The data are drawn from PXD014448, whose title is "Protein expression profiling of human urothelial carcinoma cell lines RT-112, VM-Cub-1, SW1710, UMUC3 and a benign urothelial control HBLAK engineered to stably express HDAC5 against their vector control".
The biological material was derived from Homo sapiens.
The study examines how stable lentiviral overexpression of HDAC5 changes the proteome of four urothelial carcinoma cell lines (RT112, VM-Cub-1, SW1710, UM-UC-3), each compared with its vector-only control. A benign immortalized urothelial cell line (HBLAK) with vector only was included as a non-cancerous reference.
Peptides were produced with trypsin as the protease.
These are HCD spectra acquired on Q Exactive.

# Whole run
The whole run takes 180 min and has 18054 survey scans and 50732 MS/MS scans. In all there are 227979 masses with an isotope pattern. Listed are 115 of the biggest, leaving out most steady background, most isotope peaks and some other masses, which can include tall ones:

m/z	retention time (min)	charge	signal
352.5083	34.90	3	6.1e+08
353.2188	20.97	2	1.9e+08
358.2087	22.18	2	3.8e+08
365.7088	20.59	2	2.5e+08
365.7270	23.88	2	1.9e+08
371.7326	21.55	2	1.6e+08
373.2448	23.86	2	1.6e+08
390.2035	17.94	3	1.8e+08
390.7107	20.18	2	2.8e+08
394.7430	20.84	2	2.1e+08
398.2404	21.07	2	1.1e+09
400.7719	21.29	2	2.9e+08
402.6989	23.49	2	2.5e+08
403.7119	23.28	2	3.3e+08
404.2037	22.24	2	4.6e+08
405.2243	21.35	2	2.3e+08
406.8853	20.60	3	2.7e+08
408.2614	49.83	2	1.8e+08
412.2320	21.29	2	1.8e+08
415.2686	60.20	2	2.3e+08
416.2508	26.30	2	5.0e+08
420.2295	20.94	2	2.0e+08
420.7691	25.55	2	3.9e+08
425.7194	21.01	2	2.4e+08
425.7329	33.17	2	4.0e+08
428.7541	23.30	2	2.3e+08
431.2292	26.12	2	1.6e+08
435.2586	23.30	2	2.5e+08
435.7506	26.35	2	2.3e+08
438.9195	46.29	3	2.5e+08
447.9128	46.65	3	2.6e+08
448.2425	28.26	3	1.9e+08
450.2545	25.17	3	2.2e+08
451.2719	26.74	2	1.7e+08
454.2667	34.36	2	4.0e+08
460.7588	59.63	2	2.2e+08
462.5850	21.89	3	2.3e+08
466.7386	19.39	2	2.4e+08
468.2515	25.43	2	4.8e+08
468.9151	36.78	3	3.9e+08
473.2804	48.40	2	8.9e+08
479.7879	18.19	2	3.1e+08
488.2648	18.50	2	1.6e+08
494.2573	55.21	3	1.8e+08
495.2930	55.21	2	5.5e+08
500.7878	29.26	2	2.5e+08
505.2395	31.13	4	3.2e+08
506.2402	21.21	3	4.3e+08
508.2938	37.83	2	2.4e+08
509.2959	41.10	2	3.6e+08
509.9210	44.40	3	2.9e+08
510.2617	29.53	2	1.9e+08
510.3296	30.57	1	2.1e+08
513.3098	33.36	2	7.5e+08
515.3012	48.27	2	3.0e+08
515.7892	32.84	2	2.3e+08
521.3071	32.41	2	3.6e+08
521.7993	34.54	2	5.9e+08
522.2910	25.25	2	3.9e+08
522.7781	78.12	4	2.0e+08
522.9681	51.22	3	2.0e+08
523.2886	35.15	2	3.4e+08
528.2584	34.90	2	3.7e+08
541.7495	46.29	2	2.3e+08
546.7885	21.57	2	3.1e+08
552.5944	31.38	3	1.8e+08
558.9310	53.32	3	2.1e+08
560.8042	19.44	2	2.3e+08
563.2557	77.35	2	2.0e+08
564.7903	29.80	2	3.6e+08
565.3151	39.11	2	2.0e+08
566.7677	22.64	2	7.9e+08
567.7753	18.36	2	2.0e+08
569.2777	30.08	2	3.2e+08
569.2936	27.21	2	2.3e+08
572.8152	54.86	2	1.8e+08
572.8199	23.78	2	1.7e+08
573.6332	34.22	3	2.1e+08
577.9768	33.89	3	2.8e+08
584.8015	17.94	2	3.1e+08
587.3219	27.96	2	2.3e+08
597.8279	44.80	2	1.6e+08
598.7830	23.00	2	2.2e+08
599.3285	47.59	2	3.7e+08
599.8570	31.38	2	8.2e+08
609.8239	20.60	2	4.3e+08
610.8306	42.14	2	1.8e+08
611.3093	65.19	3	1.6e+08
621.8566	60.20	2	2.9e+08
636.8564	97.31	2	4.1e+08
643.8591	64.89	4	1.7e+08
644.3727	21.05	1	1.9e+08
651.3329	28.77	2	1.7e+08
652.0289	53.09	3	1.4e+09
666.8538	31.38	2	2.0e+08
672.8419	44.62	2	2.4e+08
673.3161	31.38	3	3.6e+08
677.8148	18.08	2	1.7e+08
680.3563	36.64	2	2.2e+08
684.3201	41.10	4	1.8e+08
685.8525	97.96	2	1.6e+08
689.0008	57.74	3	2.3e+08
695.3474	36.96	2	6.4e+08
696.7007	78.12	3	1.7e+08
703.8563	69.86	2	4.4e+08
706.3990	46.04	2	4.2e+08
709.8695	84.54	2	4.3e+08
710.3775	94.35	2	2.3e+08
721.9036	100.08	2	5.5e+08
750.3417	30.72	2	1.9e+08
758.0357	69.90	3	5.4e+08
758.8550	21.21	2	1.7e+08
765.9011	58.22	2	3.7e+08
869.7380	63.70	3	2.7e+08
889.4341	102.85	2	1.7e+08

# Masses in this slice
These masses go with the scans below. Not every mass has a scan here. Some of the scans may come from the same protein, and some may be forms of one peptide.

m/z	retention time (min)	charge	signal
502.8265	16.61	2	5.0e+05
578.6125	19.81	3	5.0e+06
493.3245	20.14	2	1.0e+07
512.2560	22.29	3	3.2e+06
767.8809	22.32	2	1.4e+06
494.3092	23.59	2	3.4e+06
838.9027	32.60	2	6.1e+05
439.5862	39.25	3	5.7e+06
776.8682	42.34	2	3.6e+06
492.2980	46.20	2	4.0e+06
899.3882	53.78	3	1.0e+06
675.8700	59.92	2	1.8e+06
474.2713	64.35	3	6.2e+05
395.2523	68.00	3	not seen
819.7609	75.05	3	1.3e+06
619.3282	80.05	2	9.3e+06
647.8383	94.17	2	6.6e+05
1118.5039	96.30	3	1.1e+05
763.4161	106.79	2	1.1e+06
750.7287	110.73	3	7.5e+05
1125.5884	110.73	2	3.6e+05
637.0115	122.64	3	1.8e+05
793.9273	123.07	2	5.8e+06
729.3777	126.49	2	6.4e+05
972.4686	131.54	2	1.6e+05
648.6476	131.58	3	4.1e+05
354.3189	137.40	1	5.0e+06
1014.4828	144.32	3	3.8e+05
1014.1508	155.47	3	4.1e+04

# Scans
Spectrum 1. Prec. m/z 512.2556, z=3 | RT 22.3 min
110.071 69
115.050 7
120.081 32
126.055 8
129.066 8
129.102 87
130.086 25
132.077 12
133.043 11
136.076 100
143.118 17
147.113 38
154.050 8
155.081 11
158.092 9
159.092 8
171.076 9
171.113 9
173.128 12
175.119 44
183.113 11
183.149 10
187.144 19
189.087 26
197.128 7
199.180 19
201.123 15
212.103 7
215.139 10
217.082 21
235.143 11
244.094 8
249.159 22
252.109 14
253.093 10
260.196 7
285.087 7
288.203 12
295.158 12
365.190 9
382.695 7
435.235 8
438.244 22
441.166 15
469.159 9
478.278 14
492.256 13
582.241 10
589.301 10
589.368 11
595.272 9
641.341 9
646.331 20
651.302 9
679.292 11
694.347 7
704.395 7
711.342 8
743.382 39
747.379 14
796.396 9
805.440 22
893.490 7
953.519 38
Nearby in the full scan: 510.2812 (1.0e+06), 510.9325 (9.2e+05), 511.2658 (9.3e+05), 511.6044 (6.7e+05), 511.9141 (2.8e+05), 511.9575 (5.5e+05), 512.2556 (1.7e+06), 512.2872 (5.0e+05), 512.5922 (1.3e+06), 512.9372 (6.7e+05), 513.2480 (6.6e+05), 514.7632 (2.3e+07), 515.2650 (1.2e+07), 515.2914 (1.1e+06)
Ions assigned:
175.119  y(1)+ +R
435.235  y(3)+ +PY
492.256  y(4)+ +G
295.158  y(5)++ +P
646.331  y(6)+ +G
743.382  y(7)+ +P
953.519  y(9)+ +PL
711.342  y(13)++
171.113  b(2)+ +IG
582.241  b(5)+ +C[+57.0215]NH
679.292  b(6)+ +P
158.092  y(1)-NH3+
143.118  a(2)+
651.302  a(6)+
212.103  internal GPG
469.159  internal GC[+57.0215]NH
110.071  H immonium
133.043  C(cam) immonium
136.076  Y immonium
Putative peptide: IGC[+57.0215]NHPLPGPGPYR 0.90
Protein: Uroplakin-3b-like protein 1 (UPK3BL1, B0FP48)

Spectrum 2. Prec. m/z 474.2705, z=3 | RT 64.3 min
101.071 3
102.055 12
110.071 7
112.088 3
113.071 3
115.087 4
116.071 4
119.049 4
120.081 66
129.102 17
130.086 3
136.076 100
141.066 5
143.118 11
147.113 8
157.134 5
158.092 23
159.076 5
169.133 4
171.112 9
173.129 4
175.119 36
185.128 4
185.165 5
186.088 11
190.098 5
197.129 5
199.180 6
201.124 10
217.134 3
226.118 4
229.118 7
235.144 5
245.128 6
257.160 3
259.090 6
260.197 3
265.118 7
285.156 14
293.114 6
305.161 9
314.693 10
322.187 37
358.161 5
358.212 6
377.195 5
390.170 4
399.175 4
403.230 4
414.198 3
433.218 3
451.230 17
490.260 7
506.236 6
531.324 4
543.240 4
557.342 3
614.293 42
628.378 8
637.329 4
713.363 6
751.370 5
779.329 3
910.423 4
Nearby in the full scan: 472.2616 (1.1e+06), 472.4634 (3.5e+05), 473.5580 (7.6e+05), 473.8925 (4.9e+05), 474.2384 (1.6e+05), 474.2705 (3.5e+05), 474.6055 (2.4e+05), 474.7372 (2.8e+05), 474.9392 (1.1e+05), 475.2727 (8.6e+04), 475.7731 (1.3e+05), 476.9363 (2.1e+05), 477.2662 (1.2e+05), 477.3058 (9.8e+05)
Ions assigned:
175.119  y(1)+ +R
403.230  y(3)+ +VE
490.260  y(4)+ +S
637.329  y(5)+ +F
751.370  y(6)+ +N
557.342  b(5)+
158.092  y(1)-NH3+
358.212  internal PFL
102.055  E immonium
112.088  R-NH3 immonium
120.081  F immonium
Putative peptide: KAPFLLNFSVER 0.99
Protein: Transcription termination factor 3, mitochondrial (MTERF3, Q96E29)
Apparently also in the isolation window: NAVEEYVYEFR (3+), giving b(2)+ 186.088, b(3)+ 285.156, y(2)+ 322.187, b(4)+ 414.198, y(3)+ 451.230, b(5)+ 543.240, y(4)+ 614.293, y(5)+ 713.363

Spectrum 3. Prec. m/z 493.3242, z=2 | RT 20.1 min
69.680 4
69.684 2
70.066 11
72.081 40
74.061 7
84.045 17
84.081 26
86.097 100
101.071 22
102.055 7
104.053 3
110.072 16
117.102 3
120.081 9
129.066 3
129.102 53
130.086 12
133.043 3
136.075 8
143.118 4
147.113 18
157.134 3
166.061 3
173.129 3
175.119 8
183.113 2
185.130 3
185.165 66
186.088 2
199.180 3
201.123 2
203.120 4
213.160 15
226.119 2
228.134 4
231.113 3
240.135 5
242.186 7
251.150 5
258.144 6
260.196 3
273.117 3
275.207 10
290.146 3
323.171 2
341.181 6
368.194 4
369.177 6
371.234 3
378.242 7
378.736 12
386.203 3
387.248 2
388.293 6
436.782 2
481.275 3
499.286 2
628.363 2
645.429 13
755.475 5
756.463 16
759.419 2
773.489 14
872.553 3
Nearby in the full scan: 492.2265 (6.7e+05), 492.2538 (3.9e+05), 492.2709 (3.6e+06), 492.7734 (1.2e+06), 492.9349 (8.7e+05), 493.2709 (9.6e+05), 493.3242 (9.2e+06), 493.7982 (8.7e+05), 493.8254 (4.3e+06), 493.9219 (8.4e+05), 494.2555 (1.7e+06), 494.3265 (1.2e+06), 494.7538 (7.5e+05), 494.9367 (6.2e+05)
Ions assigned:
147.113  y(1)+ +K
275.207  y(2)+ +K
388.293  y(3)+ +L
645.429  y(6)+ +GSI
773.489  y(7)+ +Q
387.248  y(7)++
872.553  y(8)+ +V
436.782  y(8)++
213.160  b(2)+ +LV
129.102  y(1)-H2O+
130.086  y(1)-NH3+
755.475  y(7)-H2O+
756.463  y(7)-NH3+
378.242  y(7)-H2O++
378.736  y(7)-NH3++
185.165  a(2)+
173.129  internal SI-CO
183.113  internal SI-H2O
186.088  internal QG
201.123  internal SI
228.134  internal VQ
240.135  internal GSI-H2O
242.186  internal LK
258.144  internal GSI
273.117  internal QGS
386.203  internal QGSI
72.081  V immonium
84.045  Q-NH3 immonium
84.081  K-NH3 immonium
86.097  L/I immonium
101.071  Q immonium
Putative peptide: LVQGSILKK 0.99
Protein: Proliferating cell nuclear antigen (PCNA, P12004)

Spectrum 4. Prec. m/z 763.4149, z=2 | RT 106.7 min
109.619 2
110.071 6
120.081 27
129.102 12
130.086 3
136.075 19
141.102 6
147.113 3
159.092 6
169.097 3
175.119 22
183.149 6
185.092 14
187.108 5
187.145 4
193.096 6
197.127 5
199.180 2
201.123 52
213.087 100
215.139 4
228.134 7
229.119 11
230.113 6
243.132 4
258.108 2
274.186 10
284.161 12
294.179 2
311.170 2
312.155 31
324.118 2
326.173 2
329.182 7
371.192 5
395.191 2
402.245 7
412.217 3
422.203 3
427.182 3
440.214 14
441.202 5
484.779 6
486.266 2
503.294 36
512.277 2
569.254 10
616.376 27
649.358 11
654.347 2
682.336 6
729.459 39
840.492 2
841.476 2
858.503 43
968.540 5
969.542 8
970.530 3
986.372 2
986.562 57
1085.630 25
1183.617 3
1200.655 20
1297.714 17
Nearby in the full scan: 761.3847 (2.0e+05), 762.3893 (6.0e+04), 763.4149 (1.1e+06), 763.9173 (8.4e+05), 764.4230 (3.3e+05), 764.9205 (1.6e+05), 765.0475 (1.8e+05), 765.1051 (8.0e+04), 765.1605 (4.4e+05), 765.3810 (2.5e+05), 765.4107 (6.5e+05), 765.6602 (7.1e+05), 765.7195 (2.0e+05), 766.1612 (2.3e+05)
Ions assigned:
175.119  y(1)+ +R
274.186  y(2)+ +V
402.245  y(3)+ +Q
503.294  y(4)+ +T
616.376  y(5)+ +I
729.459  y(6)+ +L
858.503  y(7)+ +E
986.562  y(8)+ +Q
1085.630  y(9)+ +V
1200.655  y(10)+ +D
1297.714  y(11)+ +P
649.358  y(11)++
229.119  b(2)+ +DL
326.173  b(3)+ +P
486.266  y(4)-NH3+
840.492  y(7)-H2O+
841.476  y(7)-NH3+
969.542  y(8)-NH3+
484.779  y(8)-H2O++
201.123  a(2)+
185.092  internal PD-CO
187.145  internal IT-CO
197.127  internal IT-H2O
213.087  internal PD
215.139  internal IT
228.134  internal VQ
230.113  internal TQ
243.132  internal EL
258.108  internal QE
311.170  internal TQV-H2O
312.155  internal PDV
329.182  internal TQV
371.192  internal QEL
440.214  internal PDVQ
569.254  internal PDVQE
682.336  internal PDVQEL
Putative peptide: DLPDVQELITQVR 0.99
Protein: Signal recognition particle subunit SRP68 (SRP68, Q9UHB9)

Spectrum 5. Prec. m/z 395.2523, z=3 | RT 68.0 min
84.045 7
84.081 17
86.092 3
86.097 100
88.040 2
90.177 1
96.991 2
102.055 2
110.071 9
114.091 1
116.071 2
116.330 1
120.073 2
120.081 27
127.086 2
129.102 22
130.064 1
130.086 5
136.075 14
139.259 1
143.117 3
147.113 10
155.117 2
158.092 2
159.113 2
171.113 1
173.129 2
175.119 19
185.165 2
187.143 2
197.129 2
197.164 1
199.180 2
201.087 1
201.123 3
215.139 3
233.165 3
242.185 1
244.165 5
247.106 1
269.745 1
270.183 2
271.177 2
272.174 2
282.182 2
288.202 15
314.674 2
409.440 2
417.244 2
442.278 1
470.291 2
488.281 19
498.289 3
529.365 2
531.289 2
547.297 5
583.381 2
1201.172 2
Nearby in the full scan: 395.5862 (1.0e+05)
Ions assigned:
175.119  y(1)+ +R
288.202  y(2)+ +L
417.244  y(3)+ +E
488.281  y(4)+ +A
242.185  b(2)+ +IK
470.291  b(4)+ +ID
583.381  b(5)+ +I
158.092  y(1)-NH3+
271.177  y(2)-NH3+
201.087  internal AE
84.045  E-H2O immonium
84.081  K-NH3 immonium
86.097  L/I immonium
88.040  D immonium
102.055  E immonium
Putative peptide: IKIDIIAELR 0.99
Protein: rRNA N(6)-adenosine-methyltransferase METTL5 (METTL5, Q9NRN9)

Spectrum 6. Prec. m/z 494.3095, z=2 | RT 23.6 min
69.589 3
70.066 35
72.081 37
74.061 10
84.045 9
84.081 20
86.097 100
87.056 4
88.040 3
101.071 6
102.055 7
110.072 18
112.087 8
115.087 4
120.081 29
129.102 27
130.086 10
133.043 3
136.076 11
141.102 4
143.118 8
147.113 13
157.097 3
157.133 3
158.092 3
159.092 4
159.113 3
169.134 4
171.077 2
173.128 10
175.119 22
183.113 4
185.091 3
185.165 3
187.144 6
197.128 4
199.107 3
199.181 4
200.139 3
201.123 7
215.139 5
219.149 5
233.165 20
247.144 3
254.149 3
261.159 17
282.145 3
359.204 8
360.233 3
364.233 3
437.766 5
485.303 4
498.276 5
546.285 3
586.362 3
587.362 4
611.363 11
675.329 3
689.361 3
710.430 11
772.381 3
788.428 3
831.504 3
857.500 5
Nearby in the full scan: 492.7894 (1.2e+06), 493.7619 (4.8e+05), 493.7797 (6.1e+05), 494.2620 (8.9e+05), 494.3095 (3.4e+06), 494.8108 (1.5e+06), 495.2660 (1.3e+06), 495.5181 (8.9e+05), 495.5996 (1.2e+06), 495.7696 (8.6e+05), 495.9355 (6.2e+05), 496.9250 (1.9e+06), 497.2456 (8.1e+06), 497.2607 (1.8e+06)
Ions assigned:
175.119  y(1)+ +R
359.204  y(3)+ +PS
364.233  y(6)++ +VIR
437.766  y(7)++ +F
261.159  b(2)+ +LF
158.092  y(1)-NH3+
498.276  y(4)-NH3+
611.363  y(5)-NH3+
710.430  y(6)-NH3+
857.500  y(7)-NH3+
233.165  a(2)+
485.303  p-H2O++
157.097  internal PS-CO
185.091  internal PS
219.149  internal FV-CO
247.144  internal FV
70.066  P immonium
72.081  V immonium
86.097  L/I immonium
112.087  R-NH3 immonium
120.081  F immonium
Putative peptide: LFVIRPSR 0.99
Protein: NADH dehydrogenase [ubiquinone] 1 beta subcomplex subunit 5, mitochondrial (NDUFB5, O43674)

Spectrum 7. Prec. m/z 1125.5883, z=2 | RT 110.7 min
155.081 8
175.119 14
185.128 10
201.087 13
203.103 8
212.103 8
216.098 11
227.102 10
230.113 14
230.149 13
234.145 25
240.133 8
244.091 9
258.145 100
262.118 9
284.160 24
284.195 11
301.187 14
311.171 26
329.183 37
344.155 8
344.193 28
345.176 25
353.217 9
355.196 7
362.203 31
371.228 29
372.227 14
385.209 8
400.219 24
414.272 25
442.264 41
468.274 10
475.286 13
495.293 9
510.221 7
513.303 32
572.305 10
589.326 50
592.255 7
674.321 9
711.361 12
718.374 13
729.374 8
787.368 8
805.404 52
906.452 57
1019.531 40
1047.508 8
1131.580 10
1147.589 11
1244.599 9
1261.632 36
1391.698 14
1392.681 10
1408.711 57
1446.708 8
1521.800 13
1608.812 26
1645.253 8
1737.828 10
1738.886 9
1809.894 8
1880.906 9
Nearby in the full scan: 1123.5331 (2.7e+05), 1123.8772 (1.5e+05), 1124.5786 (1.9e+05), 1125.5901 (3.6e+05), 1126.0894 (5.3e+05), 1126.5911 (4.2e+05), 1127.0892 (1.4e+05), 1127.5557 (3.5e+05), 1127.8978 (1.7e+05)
Ions assigned:
234.145  y(2)+ +SK
362.203  y(3)+ +Q
475.286  y(4)+ +L
589.326  y(5)+ +N
718.374  y(6)+ +E
805.404  y(7)+ +S
906.452  y(8)+ +T
1019.531  y(9)+ +L
1147.589  y(10)+ +Q
1261.632  y(11)+ +N
1408.711  y(12)+ +F
1521.800  y(13)+ +I
1608.812  y(14)+ +S
258.145  b(3)+ +SGI
371.228  b(4)+ +L
442.264  b(5)+ +A
513.303  b(6)+ +A
729.374  b(8)+ +ES
344.193  y(3)-H2O+
345.176  y(3)-NH3+
572.305  y(5)-NH3+
1244.599  y(11)-NH3+
1391.698  y(12)-NH3+
240.133  b(3)-H2O+
353.217  b(4)-H2O+
495.293  b(6)-H2O+
711.361  b(8)-H2O+
230.149  a(3)+
414.272  a(5)+
185.128  internal LA
201.087  internal AE
216.098  internal QS
244.091  internal EN
262.118  internal FN
284.195  internal GIL
311.171  internal LQS-H2O
329.183  internal LQS
385.209  internal LAAE
Putative peptide: SGILAAESIFNQLTSENLQSK 0.99
Protein: Electron transfer flavoprotein-ubiquinone oxidoreductase, mitochondrial (ETFDH, Q16134)

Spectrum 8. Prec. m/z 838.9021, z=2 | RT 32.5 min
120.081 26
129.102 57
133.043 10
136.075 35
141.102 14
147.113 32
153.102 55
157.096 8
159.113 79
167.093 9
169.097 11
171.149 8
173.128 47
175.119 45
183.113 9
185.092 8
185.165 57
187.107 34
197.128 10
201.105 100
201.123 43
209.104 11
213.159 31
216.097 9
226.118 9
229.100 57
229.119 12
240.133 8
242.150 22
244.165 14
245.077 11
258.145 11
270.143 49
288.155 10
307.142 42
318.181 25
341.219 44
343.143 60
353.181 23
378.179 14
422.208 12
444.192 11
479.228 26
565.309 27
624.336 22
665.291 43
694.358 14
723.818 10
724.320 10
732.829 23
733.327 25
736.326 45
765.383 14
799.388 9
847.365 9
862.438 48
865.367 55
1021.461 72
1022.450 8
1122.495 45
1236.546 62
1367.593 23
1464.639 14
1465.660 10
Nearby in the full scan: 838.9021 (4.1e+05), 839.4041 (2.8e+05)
Ions assigned:
147.113  y(1)+ +K
307.142  y(2)+ +C[+57.0215]
378.179  y(3)+ +A
479.228  y(4)+ +T
665.291  y(6)+ +GE
736.326  y(7)+ +A
865.367  y(8)+ +E
1021.461  y(10)+ +GV
1122.495  y(11)+ +T
1236.546  y(12)+ +N
1367.593  y(13)+ +M
1464.639  y(14)+ +P
732.829  y(14)++
213.159  b(2)+ +VL
129.102  y(1)-H2O+
847.365  y(8)-H2O+
723.818  y(14)-H2O++
724.320  y(14)-NH3++
185.165  a(2)+
240.133  internal TGV-H2O
258.145  internal TGV
343.143  internal PMN
444.192  internal PMNT
133.043  C(cam) immonium
733.327  y(14)++ 13C
Putative peptide: VLPMNTGVEAGETAC[+57.0215]K 0.99
Protein: Ornithine aminotransferase, mitochondrial (OAT, P04181)

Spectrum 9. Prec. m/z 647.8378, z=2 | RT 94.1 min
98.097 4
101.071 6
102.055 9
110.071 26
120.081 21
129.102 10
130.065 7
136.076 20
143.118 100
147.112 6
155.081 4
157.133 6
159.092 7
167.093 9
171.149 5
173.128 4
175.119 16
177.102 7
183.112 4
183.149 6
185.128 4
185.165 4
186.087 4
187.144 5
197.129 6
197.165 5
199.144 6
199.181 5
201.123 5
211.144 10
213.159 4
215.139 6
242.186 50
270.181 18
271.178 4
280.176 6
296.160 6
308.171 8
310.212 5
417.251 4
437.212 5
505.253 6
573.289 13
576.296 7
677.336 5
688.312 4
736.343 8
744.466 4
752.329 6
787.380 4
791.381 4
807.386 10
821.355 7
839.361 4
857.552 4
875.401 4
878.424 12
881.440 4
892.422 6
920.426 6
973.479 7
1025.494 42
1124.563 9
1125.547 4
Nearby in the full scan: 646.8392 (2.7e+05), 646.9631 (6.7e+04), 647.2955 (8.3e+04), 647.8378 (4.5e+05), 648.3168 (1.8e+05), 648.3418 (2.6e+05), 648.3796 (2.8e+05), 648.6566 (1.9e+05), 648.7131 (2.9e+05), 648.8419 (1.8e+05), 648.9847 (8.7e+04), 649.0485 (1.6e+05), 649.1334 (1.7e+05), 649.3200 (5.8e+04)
Ions assigned:
175.119  y(1)+ +R
736.343  y(6)+
807.386  y(7)+ +A
878.424  y(8)+ +A
1025.494  y(9)+ +F
1124.563  y(10)+ +V
270.181  b(2)+ +[+57.0215]-IV
417.251  b(3)+ +F
143.118  a(1)+
242.186  a(2)+
120.081  F immonium
159.092  W immonium
Putative peptide: [+57.0215]-IVFAAGNFWGR 0.80
Protein: Ornithine aminotransferase, mitochondrial (OAT, P04181), if the peptide is right

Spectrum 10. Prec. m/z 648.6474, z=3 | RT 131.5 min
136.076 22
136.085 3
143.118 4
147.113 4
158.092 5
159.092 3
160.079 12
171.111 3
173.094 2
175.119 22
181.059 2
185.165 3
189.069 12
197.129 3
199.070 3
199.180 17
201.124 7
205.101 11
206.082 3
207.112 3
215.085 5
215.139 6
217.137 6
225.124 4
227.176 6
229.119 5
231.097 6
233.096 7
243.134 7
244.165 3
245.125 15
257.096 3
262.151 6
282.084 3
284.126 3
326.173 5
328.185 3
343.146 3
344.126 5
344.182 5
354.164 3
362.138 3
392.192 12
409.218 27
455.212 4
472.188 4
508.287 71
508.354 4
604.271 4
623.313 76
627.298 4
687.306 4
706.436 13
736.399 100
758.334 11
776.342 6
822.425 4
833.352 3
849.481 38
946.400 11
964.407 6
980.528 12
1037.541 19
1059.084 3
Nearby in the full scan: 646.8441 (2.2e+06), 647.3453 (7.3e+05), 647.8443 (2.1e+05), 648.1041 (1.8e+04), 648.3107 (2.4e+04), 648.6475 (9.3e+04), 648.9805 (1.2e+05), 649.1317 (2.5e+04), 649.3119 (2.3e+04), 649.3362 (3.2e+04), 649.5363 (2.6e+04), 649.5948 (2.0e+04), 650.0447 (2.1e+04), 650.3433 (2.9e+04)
Ions assigned:
175.119  y(1)+ +R
262.151  y(2)+ +S
409.218  y(3)+ +F
508.287  y(4)+ +V
623.313  y(5)+ +D
736.399  y(6)+ +I
849.481  y(7)+ +I
980.528  y(8)+ +M
1037.541  y(9)+ +G
233.096  b(2)+ +MT
362.138  b(3)+ +E
604.271  b(5)+ +LE
776.342  b(7)+ +TA
964.407  b(9)+ +MG
158.092  y(1)-NH3+
245.125  y(2)-NH3+
392.192  y(3)-NH3+
215.085  b(2)-H2O+
344.126  b(3)-H2O+
687.306  b(6)-H2O+
758.334  b(7)-H2O+
946.400  b(9)-H2O+
205.101  a(2)+
189.069  internal MG
199.180  internal II-CO
201.124  internal ID-CO
215.139  internal EL-CO
225.124  internal EL-H2O
227.176  internal II
229.119  internal ID
231.097  internal TE
243.134  internal EL
326.173  internal TEL-H2O
328.185  internal IDV
344.182  internal TEL
Putative peptide: MTELETAMGMIIDVFSR 0.99
Protein: Protein S100-P (S100P, P25815)

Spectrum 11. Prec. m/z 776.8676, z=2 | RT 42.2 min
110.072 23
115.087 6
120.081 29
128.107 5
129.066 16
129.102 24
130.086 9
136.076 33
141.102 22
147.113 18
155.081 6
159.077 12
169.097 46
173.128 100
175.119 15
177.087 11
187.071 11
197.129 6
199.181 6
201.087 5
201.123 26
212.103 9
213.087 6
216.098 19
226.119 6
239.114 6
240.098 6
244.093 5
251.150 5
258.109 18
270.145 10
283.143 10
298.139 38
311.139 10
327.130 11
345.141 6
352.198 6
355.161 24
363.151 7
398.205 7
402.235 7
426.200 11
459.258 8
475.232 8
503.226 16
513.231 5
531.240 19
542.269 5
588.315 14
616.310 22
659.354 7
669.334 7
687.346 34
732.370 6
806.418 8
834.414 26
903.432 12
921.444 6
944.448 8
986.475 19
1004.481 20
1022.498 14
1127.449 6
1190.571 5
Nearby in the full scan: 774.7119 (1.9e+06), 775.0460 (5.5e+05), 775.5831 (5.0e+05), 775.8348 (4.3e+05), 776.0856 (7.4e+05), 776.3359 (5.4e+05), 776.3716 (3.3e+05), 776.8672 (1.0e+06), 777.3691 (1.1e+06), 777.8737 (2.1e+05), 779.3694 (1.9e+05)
Ions assigned:
177.087  y(2)+ +AS
363.151  y(4)+ +EG
531.240  y(6)+ +PA
503.226  b(4)+
616.310  b(5)+ +L
687.346  b(6)+ +A
834.414  b(7)+ +F
921.444  b(8)+ +S
1022.498  b(9)+ +T
1190.571  b(11)+ +PA
159.077  y(2)-H2O+
216.098  y(3)-H2O+
345.141  y(4)-H2O+
513.231  y(6)-H2O+
669.334  b(6)-H2O+
903.432  b(8)-H2O+
1004.481  b(9)-H2O+
475.232  a(4)+
588.315  a(5)+
659.354  a(6)+
806.418  a(7)+
240.098  internal AEG-H2O
258.109  internal AEG
270.145  internal TPA
298.139  internal PAE
352.198  internal THL
355.161  internal PAEG
426.200  internal PAEGA
110.072  H immonium
120.081  F immonium
136.076  Y immonium
Putative peptide: YTTHLAFSTPAEGAS 0.99
Protein: Uroplakin-3b-like protein 1 (UPK3BL1, B0FP48)

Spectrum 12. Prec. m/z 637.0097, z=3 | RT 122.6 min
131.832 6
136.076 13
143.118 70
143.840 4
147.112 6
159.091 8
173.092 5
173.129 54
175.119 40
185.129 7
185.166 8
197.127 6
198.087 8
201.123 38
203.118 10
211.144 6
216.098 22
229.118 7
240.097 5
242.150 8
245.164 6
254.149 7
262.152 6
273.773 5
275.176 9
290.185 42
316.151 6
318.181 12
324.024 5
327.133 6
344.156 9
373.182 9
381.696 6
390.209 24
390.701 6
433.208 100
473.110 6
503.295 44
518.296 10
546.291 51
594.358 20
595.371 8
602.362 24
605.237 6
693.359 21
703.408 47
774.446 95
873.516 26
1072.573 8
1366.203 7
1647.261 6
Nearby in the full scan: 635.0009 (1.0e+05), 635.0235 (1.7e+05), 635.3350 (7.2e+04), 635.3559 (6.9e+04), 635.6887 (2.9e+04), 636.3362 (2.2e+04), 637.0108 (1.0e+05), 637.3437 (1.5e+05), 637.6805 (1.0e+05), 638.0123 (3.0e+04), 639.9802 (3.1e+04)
Ions assigned:
175.119  y(1)+ +R
262.152  y(2)+ +S
390.209  y(3)+ +Q
503.295  y(4)+ +I
602.362  y(5)+ +V
703.408  y(6)+ +T
774.446  y(7)+ +A
873.516  y(8)+ +V
318.181  b(2)+ +[+57.0215]-LF
433.208  b(3)+ +D
546.291  b(4)+ +I
693.359  b(5)+ +F
373.182  y(3)-NH3+
143.118  a(1)+
290.185  a(2)+
518.296  a(4)+
173.092  internal AT
173.129  internal TV-CO
198.087  internal SQ-H2O
201.123  internal TV
216.098  internal SQ
229.118  internal DI
242.150  internal IQ
344.156  internal SQQ
Putative peptide: [+57.0215]-LFDIFSQQVATVIQSR 0.75
Protein: Vacuolar protein sorting-associated protein 35 (VPS35, Q96QK1), if the peptide is right

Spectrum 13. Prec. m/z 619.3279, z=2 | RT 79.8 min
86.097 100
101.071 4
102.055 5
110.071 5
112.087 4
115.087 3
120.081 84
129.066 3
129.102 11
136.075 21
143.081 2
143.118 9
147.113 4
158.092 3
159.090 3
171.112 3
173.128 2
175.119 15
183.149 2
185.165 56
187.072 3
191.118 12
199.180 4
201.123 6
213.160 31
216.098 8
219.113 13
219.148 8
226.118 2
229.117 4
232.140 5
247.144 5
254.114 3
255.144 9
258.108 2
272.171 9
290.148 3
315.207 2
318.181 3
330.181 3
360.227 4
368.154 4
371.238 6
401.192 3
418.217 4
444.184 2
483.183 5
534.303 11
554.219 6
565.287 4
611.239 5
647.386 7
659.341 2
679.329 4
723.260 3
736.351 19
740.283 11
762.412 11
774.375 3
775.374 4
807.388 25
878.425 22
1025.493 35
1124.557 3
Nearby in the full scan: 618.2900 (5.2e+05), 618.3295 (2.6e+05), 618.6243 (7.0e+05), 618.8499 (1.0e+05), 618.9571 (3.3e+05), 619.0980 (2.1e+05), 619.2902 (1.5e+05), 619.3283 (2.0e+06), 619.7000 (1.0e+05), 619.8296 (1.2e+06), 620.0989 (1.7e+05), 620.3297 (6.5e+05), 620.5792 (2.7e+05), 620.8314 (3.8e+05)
Ions assigned:
175.119  y(1)+ +R
232.140  y(2)+ +G
418.217  y(3)+ +W
565.287  y(4)+ +F
679.329  y(5)+ +N
736.351  y(6)+ +G
807.388  y(7)+ +A
878.425  y(8)+ +A
1025.493  y(9)+ +F
1124.557  y(10)+ +V
213.160  b(2)+ +IV
360.227  b(3)+ +F
158.092  y(1)-NH3+
401.192  y(3)-NH3+
185.165  a(2)+
101.071  internal AG-CO
115.087  internal AA-CO
129.066  internal AG
143.081  internal AA
191.118  internal FA-CO
219.113  internal FA
219.148  internal VF-CO
247.144  internal VF
290.148  internal FAA
318.181  internal VFA
86.097  L/I immonium
112.087  R-NH3 immonium
120.081  F immonium
159.090  W immonium
Putative peptide: IVFAAGNFWGR 0.99
Protein: Ornithine aminotransferase, mitochondrial (OAT, P04181)

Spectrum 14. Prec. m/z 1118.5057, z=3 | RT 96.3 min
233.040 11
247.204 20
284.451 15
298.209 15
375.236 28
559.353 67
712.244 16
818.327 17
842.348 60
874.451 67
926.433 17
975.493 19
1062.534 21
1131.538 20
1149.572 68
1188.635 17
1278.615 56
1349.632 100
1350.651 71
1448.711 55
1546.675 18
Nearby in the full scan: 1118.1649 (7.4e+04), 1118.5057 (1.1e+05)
Ions assigned:
375.236  y(3)+ +SIR
559.353  y(5)+ +AL
874.451  y(8)+ +AED
975.493  y(9)+ +T
1062.534  y(10)+ +S
1149.572  y(11)+ +S
1278.615  y(12)+ +E
1349.632  y(13)+ +A
1448.711  y(14)+ +V
842.348  b(8)+
1131.538  y(11)-H2O+
712.244  b(7)-NH3+
Putative peptide: TGPDEDNISFC[+57.0215]SQTTSYVAESSTAEDALSIR with an M+2 precursor 0.90
Protein: NHS-like protein 3 (NHSL3, Q9P206)

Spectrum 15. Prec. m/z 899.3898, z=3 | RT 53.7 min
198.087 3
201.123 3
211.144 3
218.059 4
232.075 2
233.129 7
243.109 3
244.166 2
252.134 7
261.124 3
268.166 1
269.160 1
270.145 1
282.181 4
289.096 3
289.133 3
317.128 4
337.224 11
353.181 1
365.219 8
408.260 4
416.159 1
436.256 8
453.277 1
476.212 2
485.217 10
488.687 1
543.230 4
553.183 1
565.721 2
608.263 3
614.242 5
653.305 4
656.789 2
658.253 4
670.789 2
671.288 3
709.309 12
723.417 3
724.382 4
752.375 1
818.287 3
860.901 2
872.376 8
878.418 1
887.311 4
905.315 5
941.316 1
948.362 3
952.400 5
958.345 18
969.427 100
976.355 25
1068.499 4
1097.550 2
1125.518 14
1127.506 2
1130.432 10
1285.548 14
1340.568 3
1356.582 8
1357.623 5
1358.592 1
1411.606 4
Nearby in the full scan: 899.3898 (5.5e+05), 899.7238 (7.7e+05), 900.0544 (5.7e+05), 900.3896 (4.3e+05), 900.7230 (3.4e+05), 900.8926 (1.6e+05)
Ions assigned:
608.263  y(4)+
709.309  y(5)+ +T
872.376  y(6)+ +Y
969.427  y(7)+ +P
485.217  y(7)++
1068.499  y(8)+ +V
1125.518  y(9)+ +G
1285.548  y(10)+ +C[+57.0215]
1356.582  y(11)+ +A
860.901  y(15)++
243.109  b(2)+ +NQ
543.230  b(4)+ +YH
658.253  b(5)+ +D
818.287  b(6)+ +C[+57.0215]
905.315  b(7)+ +S
976.355  b(8)+ +A
488.687  b(8)++
1130.432  b(10)+ +PG
565.721  b(10)++
614.242  b(11)++ +P
1340.568  b(12)+ +L
670.789  b(12)++
1411.606  b(13)+ +A
952.400  y(7)-NH3+
476.212  y(7)-H2O++
887.311  b(7)-H2O+
958.345  b(8)-H2O+
948.362  a(8)+
211.144  internal PL
218.059  internal C[+57.0215]G
232.075  internal AC[+57.0215]
233.129  internal PY-CO
252.134  internal PGP
261.124  internal PY
268.166  internal GPL
282.181  internal PLA
289.096  internal AC[+57.0215]G
317.128  internal C[+57.0215]GV
365.219  internal PGPL
416.159  internal YHD
436.256  internal PGPLA
671.288  b(12)++ 13C
Putative peptide: NQYHDC[+57.0215]SAPGPLAC[+57.0215]GVPYTC[+57.0215]C[+57.0215]IR 0.99
Protein: Tetraspanin-15 (TSPAN15, O95858)

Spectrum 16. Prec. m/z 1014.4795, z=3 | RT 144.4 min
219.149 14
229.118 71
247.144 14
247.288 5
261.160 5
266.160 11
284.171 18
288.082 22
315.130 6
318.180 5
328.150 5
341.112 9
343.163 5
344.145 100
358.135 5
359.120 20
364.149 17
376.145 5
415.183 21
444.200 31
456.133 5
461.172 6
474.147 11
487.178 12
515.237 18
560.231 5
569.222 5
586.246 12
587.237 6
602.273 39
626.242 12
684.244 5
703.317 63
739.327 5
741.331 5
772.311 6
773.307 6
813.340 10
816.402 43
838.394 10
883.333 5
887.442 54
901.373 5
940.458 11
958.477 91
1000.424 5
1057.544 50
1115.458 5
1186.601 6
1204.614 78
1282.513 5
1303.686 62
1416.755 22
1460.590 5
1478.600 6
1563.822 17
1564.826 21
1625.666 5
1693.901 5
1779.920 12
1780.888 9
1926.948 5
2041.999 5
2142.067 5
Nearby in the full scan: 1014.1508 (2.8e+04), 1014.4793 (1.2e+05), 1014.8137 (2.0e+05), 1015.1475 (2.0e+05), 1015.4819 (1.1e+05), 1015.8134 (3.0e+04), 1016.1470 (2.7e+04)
Ions assigned:
284.171  y(2)+ +HK
444.200  y(3)+ +C[+57.0215]
515.237  y(4)+ +A
602.273  y(5)+ +S
703.317  y(6)+ +T
816.402  y(7)+ +I
887.442  y(8)+ +A
958.477  y(9)+ +A
1057.544  y(10)+ +V
1204.614  y(11)+ +F
1303.686  y(12)+ +V
1416.755  y(13)+ +I
1563.822  y(14)+ +F
1779.920  y(16)+ +SE
1926.948  y(17)+ +F
2041.999  y(18)+ +D
229.118  b(2)+ +DL
344.145  b(3)+ +D
415.183  b(4)+ +A
587.237  b(6)+ +N[+0.9840]G
773.307  b(8)+ +DA
1000.424  b(10)+ +QV
1115.458  b(11)+ +D
1478.600  b(14)+ +FSE
1625.666  b(15)+ +F
266.160  y(2)-H2O+
343.163  y(6)-H2O++
940.458  y(9)-H2O+
1186.601  y(11)-H2O+
569.222  b(6)-H2O+
684.244  b(7)-H2O+
883.333  b(9)-H2O+
1460.590  b(14)-H2O+
219.149  internal VF-CO
247.144  internal VF
261.160  internal FI
288.082  internal N[+0.9840]GD
315.130  internal DAQ
318.180  internal FVA
359.120  internal DAN[+0.9840]G
364.149  internal FSE
1564.826  y(14)+ 13C
Putative peptide: DLDAN[+0.9840]GDAQVDFSEFIVFVAAITSAC[+57.0215]HK 0.45; alternatively DLDANGDAQ[+0.9840]VDFSEFIVFVAAITSAC[+57.0215]HK 0.15
Protein: Protein S100-P (S100P, P25815), if the peptide is right

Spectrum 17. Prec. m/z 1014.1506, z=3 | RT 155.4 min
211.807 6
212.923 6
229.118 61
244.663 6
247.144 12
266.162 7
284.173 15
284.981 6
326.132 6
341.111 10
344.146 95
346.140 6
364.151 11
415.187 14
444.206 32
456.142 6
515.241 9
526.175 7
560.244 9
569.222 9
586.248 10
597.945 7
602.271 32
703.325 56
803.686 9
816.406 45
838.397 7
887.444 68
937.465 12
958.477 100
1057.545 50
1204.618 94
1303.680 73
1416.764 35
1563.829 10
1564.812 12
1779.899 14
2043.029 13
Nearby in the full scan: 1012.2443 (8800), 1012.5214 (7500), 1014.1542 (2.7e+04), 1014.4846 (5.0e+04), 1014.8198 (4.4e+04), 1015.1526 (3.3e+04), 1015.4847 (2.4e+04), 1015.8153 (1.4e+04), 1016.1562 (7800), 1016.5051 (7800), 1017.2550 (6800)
Ions assigned:
284.173  y(2)+ +HK
444.206  y(3)+ +C[+57.0215]
515.241  y(4)+ +A
602.271  y(5)+ +S
703.325  y(6)+ +T
816.406  y(7)+ +I
887.444  y(8)+ +A
958.477  y(9)+ +A
1057.545  y(10)+ +V
1204.618  y(11)+ +F
1303.680  y(12)+ +V
1416.764  y(13)+ +I
1563.829  y(14)+ +F
1779.899  y(16)+ +SE
229.118  b(2)+ +DL
344.146  b(3)+ +D
415.187  b(4)+ +A
586.248  b(6)+ +NG
266.162  y(2)-H2O+
326.132  b(3)-H2O+
569.222  b(6)-NH3+
247.144  internal VF
346.140  internal FSE-H2O
364.151  internal FSE
Putative peptide: DLDANGDAQVDFSEFIVFVAAITSAC[+57.0215]HK 0.99
Protein: Protein S100-P (S100P, P25815)

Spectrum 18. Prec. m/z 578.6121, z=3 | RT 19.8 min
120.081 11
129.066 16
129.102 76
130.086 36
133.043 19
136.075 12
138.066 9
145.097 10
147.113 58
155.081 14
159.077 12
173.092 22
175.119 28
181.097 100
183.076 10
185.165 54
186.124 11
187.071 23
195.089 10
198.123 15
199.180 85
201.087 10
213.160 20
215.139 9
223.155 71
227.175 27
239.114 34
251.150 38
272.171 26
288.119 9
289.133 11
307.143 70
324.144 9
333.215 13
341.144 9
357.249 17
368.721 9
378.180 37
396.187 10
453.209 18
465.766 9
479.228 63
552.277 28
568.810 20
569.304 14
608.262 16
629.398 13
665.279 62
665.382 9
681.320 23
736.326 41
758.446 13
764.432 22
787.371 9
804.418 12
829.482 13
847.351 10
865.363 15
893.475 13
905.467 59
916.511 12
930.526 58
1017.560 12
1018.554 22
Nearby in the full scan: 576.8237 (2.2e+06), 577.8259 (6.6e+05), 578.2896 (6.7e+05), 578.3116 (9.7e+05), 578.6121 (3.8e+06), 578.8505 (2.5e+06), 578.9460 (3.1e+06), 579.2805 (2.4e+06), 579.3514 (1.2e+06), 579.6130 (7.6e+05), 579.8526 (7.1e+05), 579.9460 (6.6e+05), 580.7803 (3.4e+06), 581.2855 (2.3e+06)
Ions assigned:
147.113  y(1)+ +K
307.143  y(2)+ +C[+57.0215]
378.180  y(3)+ +A
479.228  y(4)+ +T
736.326  y(7)+ +AGE
865.363  y(8)+ +E
130.086  y(1)-NH3+
289.133  y(2)-H2O+
324.144  y(6)-H2O++
129.102  a(1)+
288.119  internal GET
133.043  C(cam) immonium
Putative peptide: [+57.0215]-VLPMNTGVEAGETAC[+57.0215]K 0.25; alternatively VLPM[+57.0215]NTGVEAGETAC[+57.0215]K 0.15
Protein: Ornithine aminotransferase, mitochondrial (OAT, P04181), if the peptide is right

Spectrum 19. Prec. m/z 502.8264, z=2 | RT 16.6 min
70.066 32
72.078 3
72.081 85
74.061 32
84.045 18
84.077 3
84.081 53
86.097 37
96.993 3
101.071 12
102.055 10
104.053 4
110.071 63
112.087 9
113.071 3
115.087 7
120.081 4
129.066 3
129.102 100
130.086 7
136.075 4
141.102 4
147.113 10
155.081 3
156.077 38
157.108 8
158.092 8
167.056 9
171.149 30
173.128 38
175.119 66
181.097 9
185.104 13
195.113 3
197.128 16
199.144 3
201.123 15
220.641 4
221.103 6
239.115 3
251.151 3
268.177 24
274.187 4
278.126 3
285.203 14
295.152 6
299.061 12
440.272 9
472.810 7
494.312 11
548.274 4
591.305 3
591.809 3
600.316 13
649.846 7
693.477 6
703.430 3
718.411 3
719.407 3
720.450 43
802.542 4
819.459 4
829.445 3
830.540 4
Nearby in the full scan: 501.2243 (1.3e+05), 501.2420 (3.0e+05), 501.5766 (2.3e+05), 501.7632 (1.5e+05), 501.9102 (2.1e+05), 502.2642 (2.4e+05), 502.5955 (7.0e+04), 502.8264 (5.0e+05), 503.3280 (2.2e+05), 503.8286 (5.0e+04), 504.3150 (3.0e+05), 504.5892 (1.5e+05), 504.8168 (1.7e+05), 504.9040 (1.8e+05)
Ions assigned:
175.119  y(1)+ +R
720.450  y(6)+
285.203  b(2)+ +KR
693.477  b(6)+
830.540  b(7)+ +H
157.108  y(1)-H2O+
158.092  y(1)-NH3+
295.152  y(2)-NH3+
703.430  y(6)-NH3+
268.177  b(2)-NH3+
802.542  a(7)+
494.312  p-NH3++
197.128  internal PV
70.066  P immonium
72.081  V immonium
84.081  K-NH3 immonium
86.097  L/I immonium
110.071  H immonium
112.087  R-NH3 immonium
Putative peptide: KRPVIVHR 0.90
Protein: Threonine--tRNA ligase 1, cytoplasmic (TARS1, P26639)

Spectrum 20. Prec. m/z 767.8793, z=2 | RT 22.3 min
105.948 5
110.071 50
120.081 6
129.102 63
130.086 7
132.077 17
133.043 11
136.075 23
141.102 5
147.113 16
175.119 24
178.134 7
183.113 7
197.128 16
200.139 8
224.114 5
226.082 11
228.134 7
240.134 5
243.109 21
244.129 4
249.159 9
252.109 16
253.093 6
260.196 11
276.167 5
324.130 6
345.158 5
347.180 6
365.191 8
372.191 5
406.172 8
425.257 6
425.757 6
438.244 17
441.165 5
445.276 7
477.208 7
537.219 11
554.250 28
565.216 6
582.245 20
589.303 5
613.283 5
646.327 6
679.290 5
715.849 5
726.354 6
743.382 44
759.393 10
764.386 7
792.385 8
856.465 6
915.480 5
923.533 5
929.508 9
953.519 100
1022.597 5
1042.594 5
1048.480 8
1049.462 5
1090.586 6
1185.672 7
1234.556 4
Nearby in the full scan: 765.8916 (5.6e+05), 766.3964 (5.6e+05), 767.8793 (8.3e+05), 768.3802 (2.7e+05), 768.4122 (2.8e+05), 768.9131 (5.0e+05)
Same neutral mass as scan 1, in a different charge state and at about the same time. Shared peaks include that scan's b(5)+, b(6)+, y(1)+, y(6)+, y(7)+ and y(9)+.
Ions assigned:
175.119  y(1)+ +R
589.303  y(5)+
646.327  y(6)+ +G
743.382  y(7)+ +P
372.191  y(7)++
856.465  y(8)+ +L
953.519  y(9)+ +P
1090.586  y(10)+ +H
582.245  b(5)+
679.290  b(6)+ +P
792.385  b(7)+ +L
726.354  y(7)-NH3+
565.216  b(5)-NH3+
554.250  a(5)+
764.386  a(7)+
224.114  internal NH-CO
252.109  internal NH
110.071  H immonium
133.043  C(cam) immonium
136.075  Y immonium
Putative peptide: IGC[+57.0215]NHPLPGPGPYR 0.90
Protein: Uroplakin-3b-like protein 1 (UPK3BL1, B0FP48)

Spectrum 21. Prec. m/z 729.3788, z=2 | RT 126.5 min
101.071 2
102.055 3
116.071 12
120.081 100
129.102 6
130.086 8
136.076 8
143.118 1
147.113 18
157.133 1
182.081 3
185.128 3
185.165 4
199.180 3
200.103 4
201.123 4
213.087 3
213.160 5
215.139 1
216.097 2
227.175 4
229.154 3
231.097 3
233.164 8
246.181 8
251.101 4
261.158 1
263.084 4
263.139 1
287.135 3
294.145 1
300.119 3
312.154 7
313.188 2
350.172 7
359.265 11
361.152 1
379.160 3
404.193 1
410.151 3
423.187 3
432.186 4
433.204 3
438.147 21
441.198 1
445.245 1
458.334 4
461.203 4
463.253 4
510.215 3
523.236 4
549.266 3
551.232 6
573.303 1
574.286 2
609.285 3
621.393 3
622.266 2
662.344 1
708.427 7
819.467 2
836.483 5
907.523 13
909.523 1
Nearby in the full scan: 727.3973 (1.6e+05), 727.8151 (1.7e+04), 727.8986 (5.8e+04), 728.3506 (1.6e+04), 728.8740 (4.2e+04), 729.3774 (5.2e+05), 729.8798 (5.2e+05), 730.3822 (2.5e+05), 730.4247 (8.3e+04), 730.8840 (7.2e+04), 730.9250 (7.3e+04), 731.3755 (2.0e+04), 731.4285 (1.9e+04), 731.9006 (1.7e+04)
Ions assigned:
147.113  y(1)+ +K
246.181  y(2)+ +V
359.265  y(3)+ +L
458.334  y(4)+ +V
621.393  y(5)+ +Y
708.427  y(6)+ +S
836.483  y(7)+ +Q
907.523  y(8)+ +A
438.147  b(3)+ +C[+39.9949]FF
551.232  b(4)+ +I
622.266  b(5)+ +A
129.102  y(1)-H2O+
130.086  y(1)-NH3+
229.154  y(2)-NH3+
819.467  y(7)-NH3+
263.084  a(2)+
410.151  a(3)+
523.236  a(4)+
157.133  internal IA-CO
185.128  internal IA
185.165  internal VL-CO
200.103  internal AQ
213.160  internal VL
216.097  internal QS
233.164  internal FI-CO
251.101  internal SY
261.158  internal FI
263.139  internal YV
287.135  internal AQS
313.188  internal IAQ
350.172  internal SYV
361.152  internal QSY-H2O
379.160  internal QSY
463.253  internal SYVL
101.071  Q immonium
120.081  F immonium
136.076  Y immonium
Putative peptide: C[+39.9949]FFIAQSYVLVK 0.70
Protein: Signal recognition particle subunit SRP68 (SRP68, Q9UHB9), if the peptide is right

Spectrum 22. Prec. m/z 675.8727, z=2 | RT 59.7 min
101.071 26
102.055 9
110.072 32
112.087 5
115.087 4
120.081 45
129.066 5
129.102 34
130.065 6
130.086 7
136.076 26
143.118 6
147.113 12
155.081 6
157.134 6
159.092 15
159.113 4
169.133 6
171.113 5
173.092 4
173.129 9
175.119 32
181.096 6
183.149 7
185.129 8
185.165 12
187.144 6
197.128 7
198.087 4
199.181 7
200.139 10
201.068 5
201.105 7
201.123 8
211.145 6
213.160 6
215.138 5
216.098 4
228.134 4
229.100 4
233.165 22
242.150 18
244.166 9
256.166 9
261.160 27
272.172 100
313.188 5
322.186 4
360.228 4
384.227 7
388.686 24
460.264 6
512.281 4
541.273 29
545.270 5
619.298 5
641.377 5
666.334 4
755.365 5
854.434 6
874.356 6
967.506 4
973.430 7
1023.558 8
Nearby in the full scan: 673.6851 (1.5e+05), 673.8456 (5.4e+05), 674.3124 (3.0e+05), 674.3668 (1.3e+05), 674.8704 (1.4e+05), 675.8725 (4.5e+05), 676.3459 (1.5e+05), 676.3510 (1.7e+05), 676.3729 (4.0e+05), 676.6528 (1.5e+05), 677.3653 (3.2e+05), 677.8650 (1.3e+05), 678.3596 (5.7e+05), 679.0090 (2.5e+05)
Ions assigned:
175.119  y(1)+ +R
272.172  y(2)+ +P
541.273  y(5)+ +PGD
755.365  y(7)+ +VD
854.434  y(8)+ +V
967.506  y(9)+ +L
256.166  b(3)+ +AAL
384.227  b(4)+ +Q
115.087  a(2)+
313.188  internal ALQ
101.071  Q immonium
112.087  R-NH3 immonium
Putative peptide: AALQLVVDPGDPR 0.99
Protein: Serine/threonine-protein kinase PAK 4 (PAK4, O96013)

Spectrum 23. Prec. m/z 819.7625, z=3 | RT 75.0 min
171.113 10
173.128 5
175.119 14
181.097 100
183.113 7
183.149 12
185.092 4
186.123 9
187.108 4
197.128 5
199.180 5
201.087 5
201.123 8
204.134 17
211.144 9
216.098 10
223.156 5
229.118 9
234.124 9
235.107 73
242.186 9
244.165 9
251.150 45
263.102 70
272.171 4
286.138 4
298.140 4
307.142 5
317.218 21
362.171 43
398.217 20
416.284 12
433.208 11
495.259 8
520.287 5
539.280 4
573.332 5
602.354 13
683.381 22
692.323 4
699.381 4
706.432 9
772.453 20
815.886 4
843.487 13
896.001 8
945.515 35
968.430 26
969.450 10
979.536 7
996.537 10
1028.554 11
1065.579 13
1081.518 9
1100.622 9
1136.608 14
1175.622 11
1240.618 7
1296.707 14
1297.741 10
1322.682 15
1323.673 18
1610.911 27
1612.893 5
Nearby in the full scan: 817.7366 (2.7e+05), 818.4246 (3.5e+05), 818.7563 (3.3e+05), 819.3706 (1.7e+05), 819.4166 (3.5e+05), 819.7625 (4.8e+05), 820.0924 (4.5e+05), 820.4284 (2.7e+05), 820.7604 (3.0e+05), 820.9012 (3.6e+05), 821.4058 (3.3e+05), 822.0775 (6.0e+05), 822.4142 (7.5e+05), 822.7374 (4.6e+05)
Ions assigned:
175.119  y(1)+ +R
272.171  y(2)+ +P
263.102  b(2)+ +FD
1100.622  b(10)+
235.107  a(2)+
Putative peptide: FDLIGLEGRVSRYEADTFLPR with an M+3 precursor 0.45
Protein: Helicase SRCAP (SRCAP, Q6ZRS2), if the peptide is right

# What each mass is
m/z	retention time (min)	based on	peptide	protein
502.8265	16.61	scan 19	KRPVIVHR	TARS1
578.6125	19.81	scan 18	[+57.0215]-VLPMNTGVEAGETAC[+57.0215]K (only a guess)	OAT, if the peptide is right
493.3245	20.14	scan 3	LVQGSILKK	PCNA
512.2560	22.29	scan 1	IGC[+57.0215]NHPLPGPGPYR	UPK3BL1
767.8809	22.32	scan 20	IGC[+57.0215]NHPLPGPGPYR	UPK3BL1
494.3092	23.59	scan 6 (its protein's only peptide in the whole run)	LFVIRPSR	NDUFB5 (rests on one peptide)
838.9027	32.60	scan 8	VLPMNTGVEAGETAC[+57.0215]K	OAT
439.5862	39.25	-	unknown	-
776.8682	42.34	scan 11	YTTHLAFSTPAEGAS	UPK3BL1
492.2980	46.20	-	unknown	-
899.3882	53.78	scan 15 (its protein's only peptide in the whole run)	NQYHDC[+57.0215]SAPGPLAC[+57.0215]GVPYTC[+57.0215]C[+57.0215]IR	TSPAN15 (rests on one peptide)
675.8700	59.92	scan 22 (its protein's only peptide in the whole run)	AALQLVVDPGDPR	PAK4 (rests on one peptide)
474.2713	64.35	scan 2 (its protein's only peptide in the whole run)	KAPFLLNFSVER	MTERF3 (rests on one peptide)
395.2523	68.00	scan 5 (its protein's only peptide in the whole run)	IKIDIIAELR	METTL5 (rests on one peptide)
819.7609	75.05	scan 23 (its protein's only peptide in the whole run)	FDLIGLEGRVSRYEADTFLPR with an M+3 precursor (only a guess)	SRCAP, if the peptide is right (rests on one peptide)
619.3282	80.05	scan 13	IVFAAGNFWGR	OAT
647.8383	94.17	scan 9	[+57.0215]-IVFAAGNFWGR (uncertain)	OAT, if the peptide is right
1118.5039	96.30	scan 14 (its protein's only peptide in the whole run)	TGPDEDNISFC[+57.0215]SQTTSYVAESSTAEDALSIR with an M+2 precursor	NHSL3 (rests on one peptide)
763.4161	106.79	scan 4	DLPDVQELITQVR	SRP68
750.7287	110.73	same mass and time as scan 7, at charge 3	SGILAAESIFNQLTSENLQSK	ETFDH
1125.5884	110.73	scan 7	SGILAAESIFNQLTSENLQSK	ETFDH
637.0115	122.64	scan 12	[+57.0215]-LFDIFSQQVATVIQSR (uncertain)	VPS35, if the peptide is right
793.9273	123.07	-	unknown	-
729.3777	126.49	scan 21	C[+39.9949]FFIAQSYVLVK (uncertain)	SRP68, if the peptide is right
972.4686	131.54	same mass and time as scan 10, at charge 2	MTELETAMGMIIDVFSR	S100P
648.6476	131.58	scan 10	MTELETAMGMIIDVFSR	S100P
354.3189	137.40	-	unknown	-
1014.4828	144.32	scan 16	DLDAN[+0.9840]GDAQVDFSEFIVFVAAITSAC[+57.0215]HK (only a guess)	S100P, if the peptide is right
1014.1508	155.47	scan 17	DLDANGDAQVDFSEFIVFVAAITSAC[+57.0215]HK	S100P

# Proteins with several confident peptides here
- Scans 1, 11 and 20: 2 peptides of Uroplakin-3b-like protein 1 (UPK3BL1, B0FP48). These scans cover residues 149-162 and 249-263 of its 263 residues.
- Scans 8 and 13: 2 peptides of Ornithine aminotransferase, mitochondrial (OAT, P04181). These scans cover residues 136-151 and 170-180 of its 439 residues. Scans 9 and 18 may belong here too.
- Scans 10 and 17: 2 peptides of Protein S100-P (S100P, P25815). These scans cover residues 1-17 and 60-87 of its 95 residues. Scan 16 may belong here too.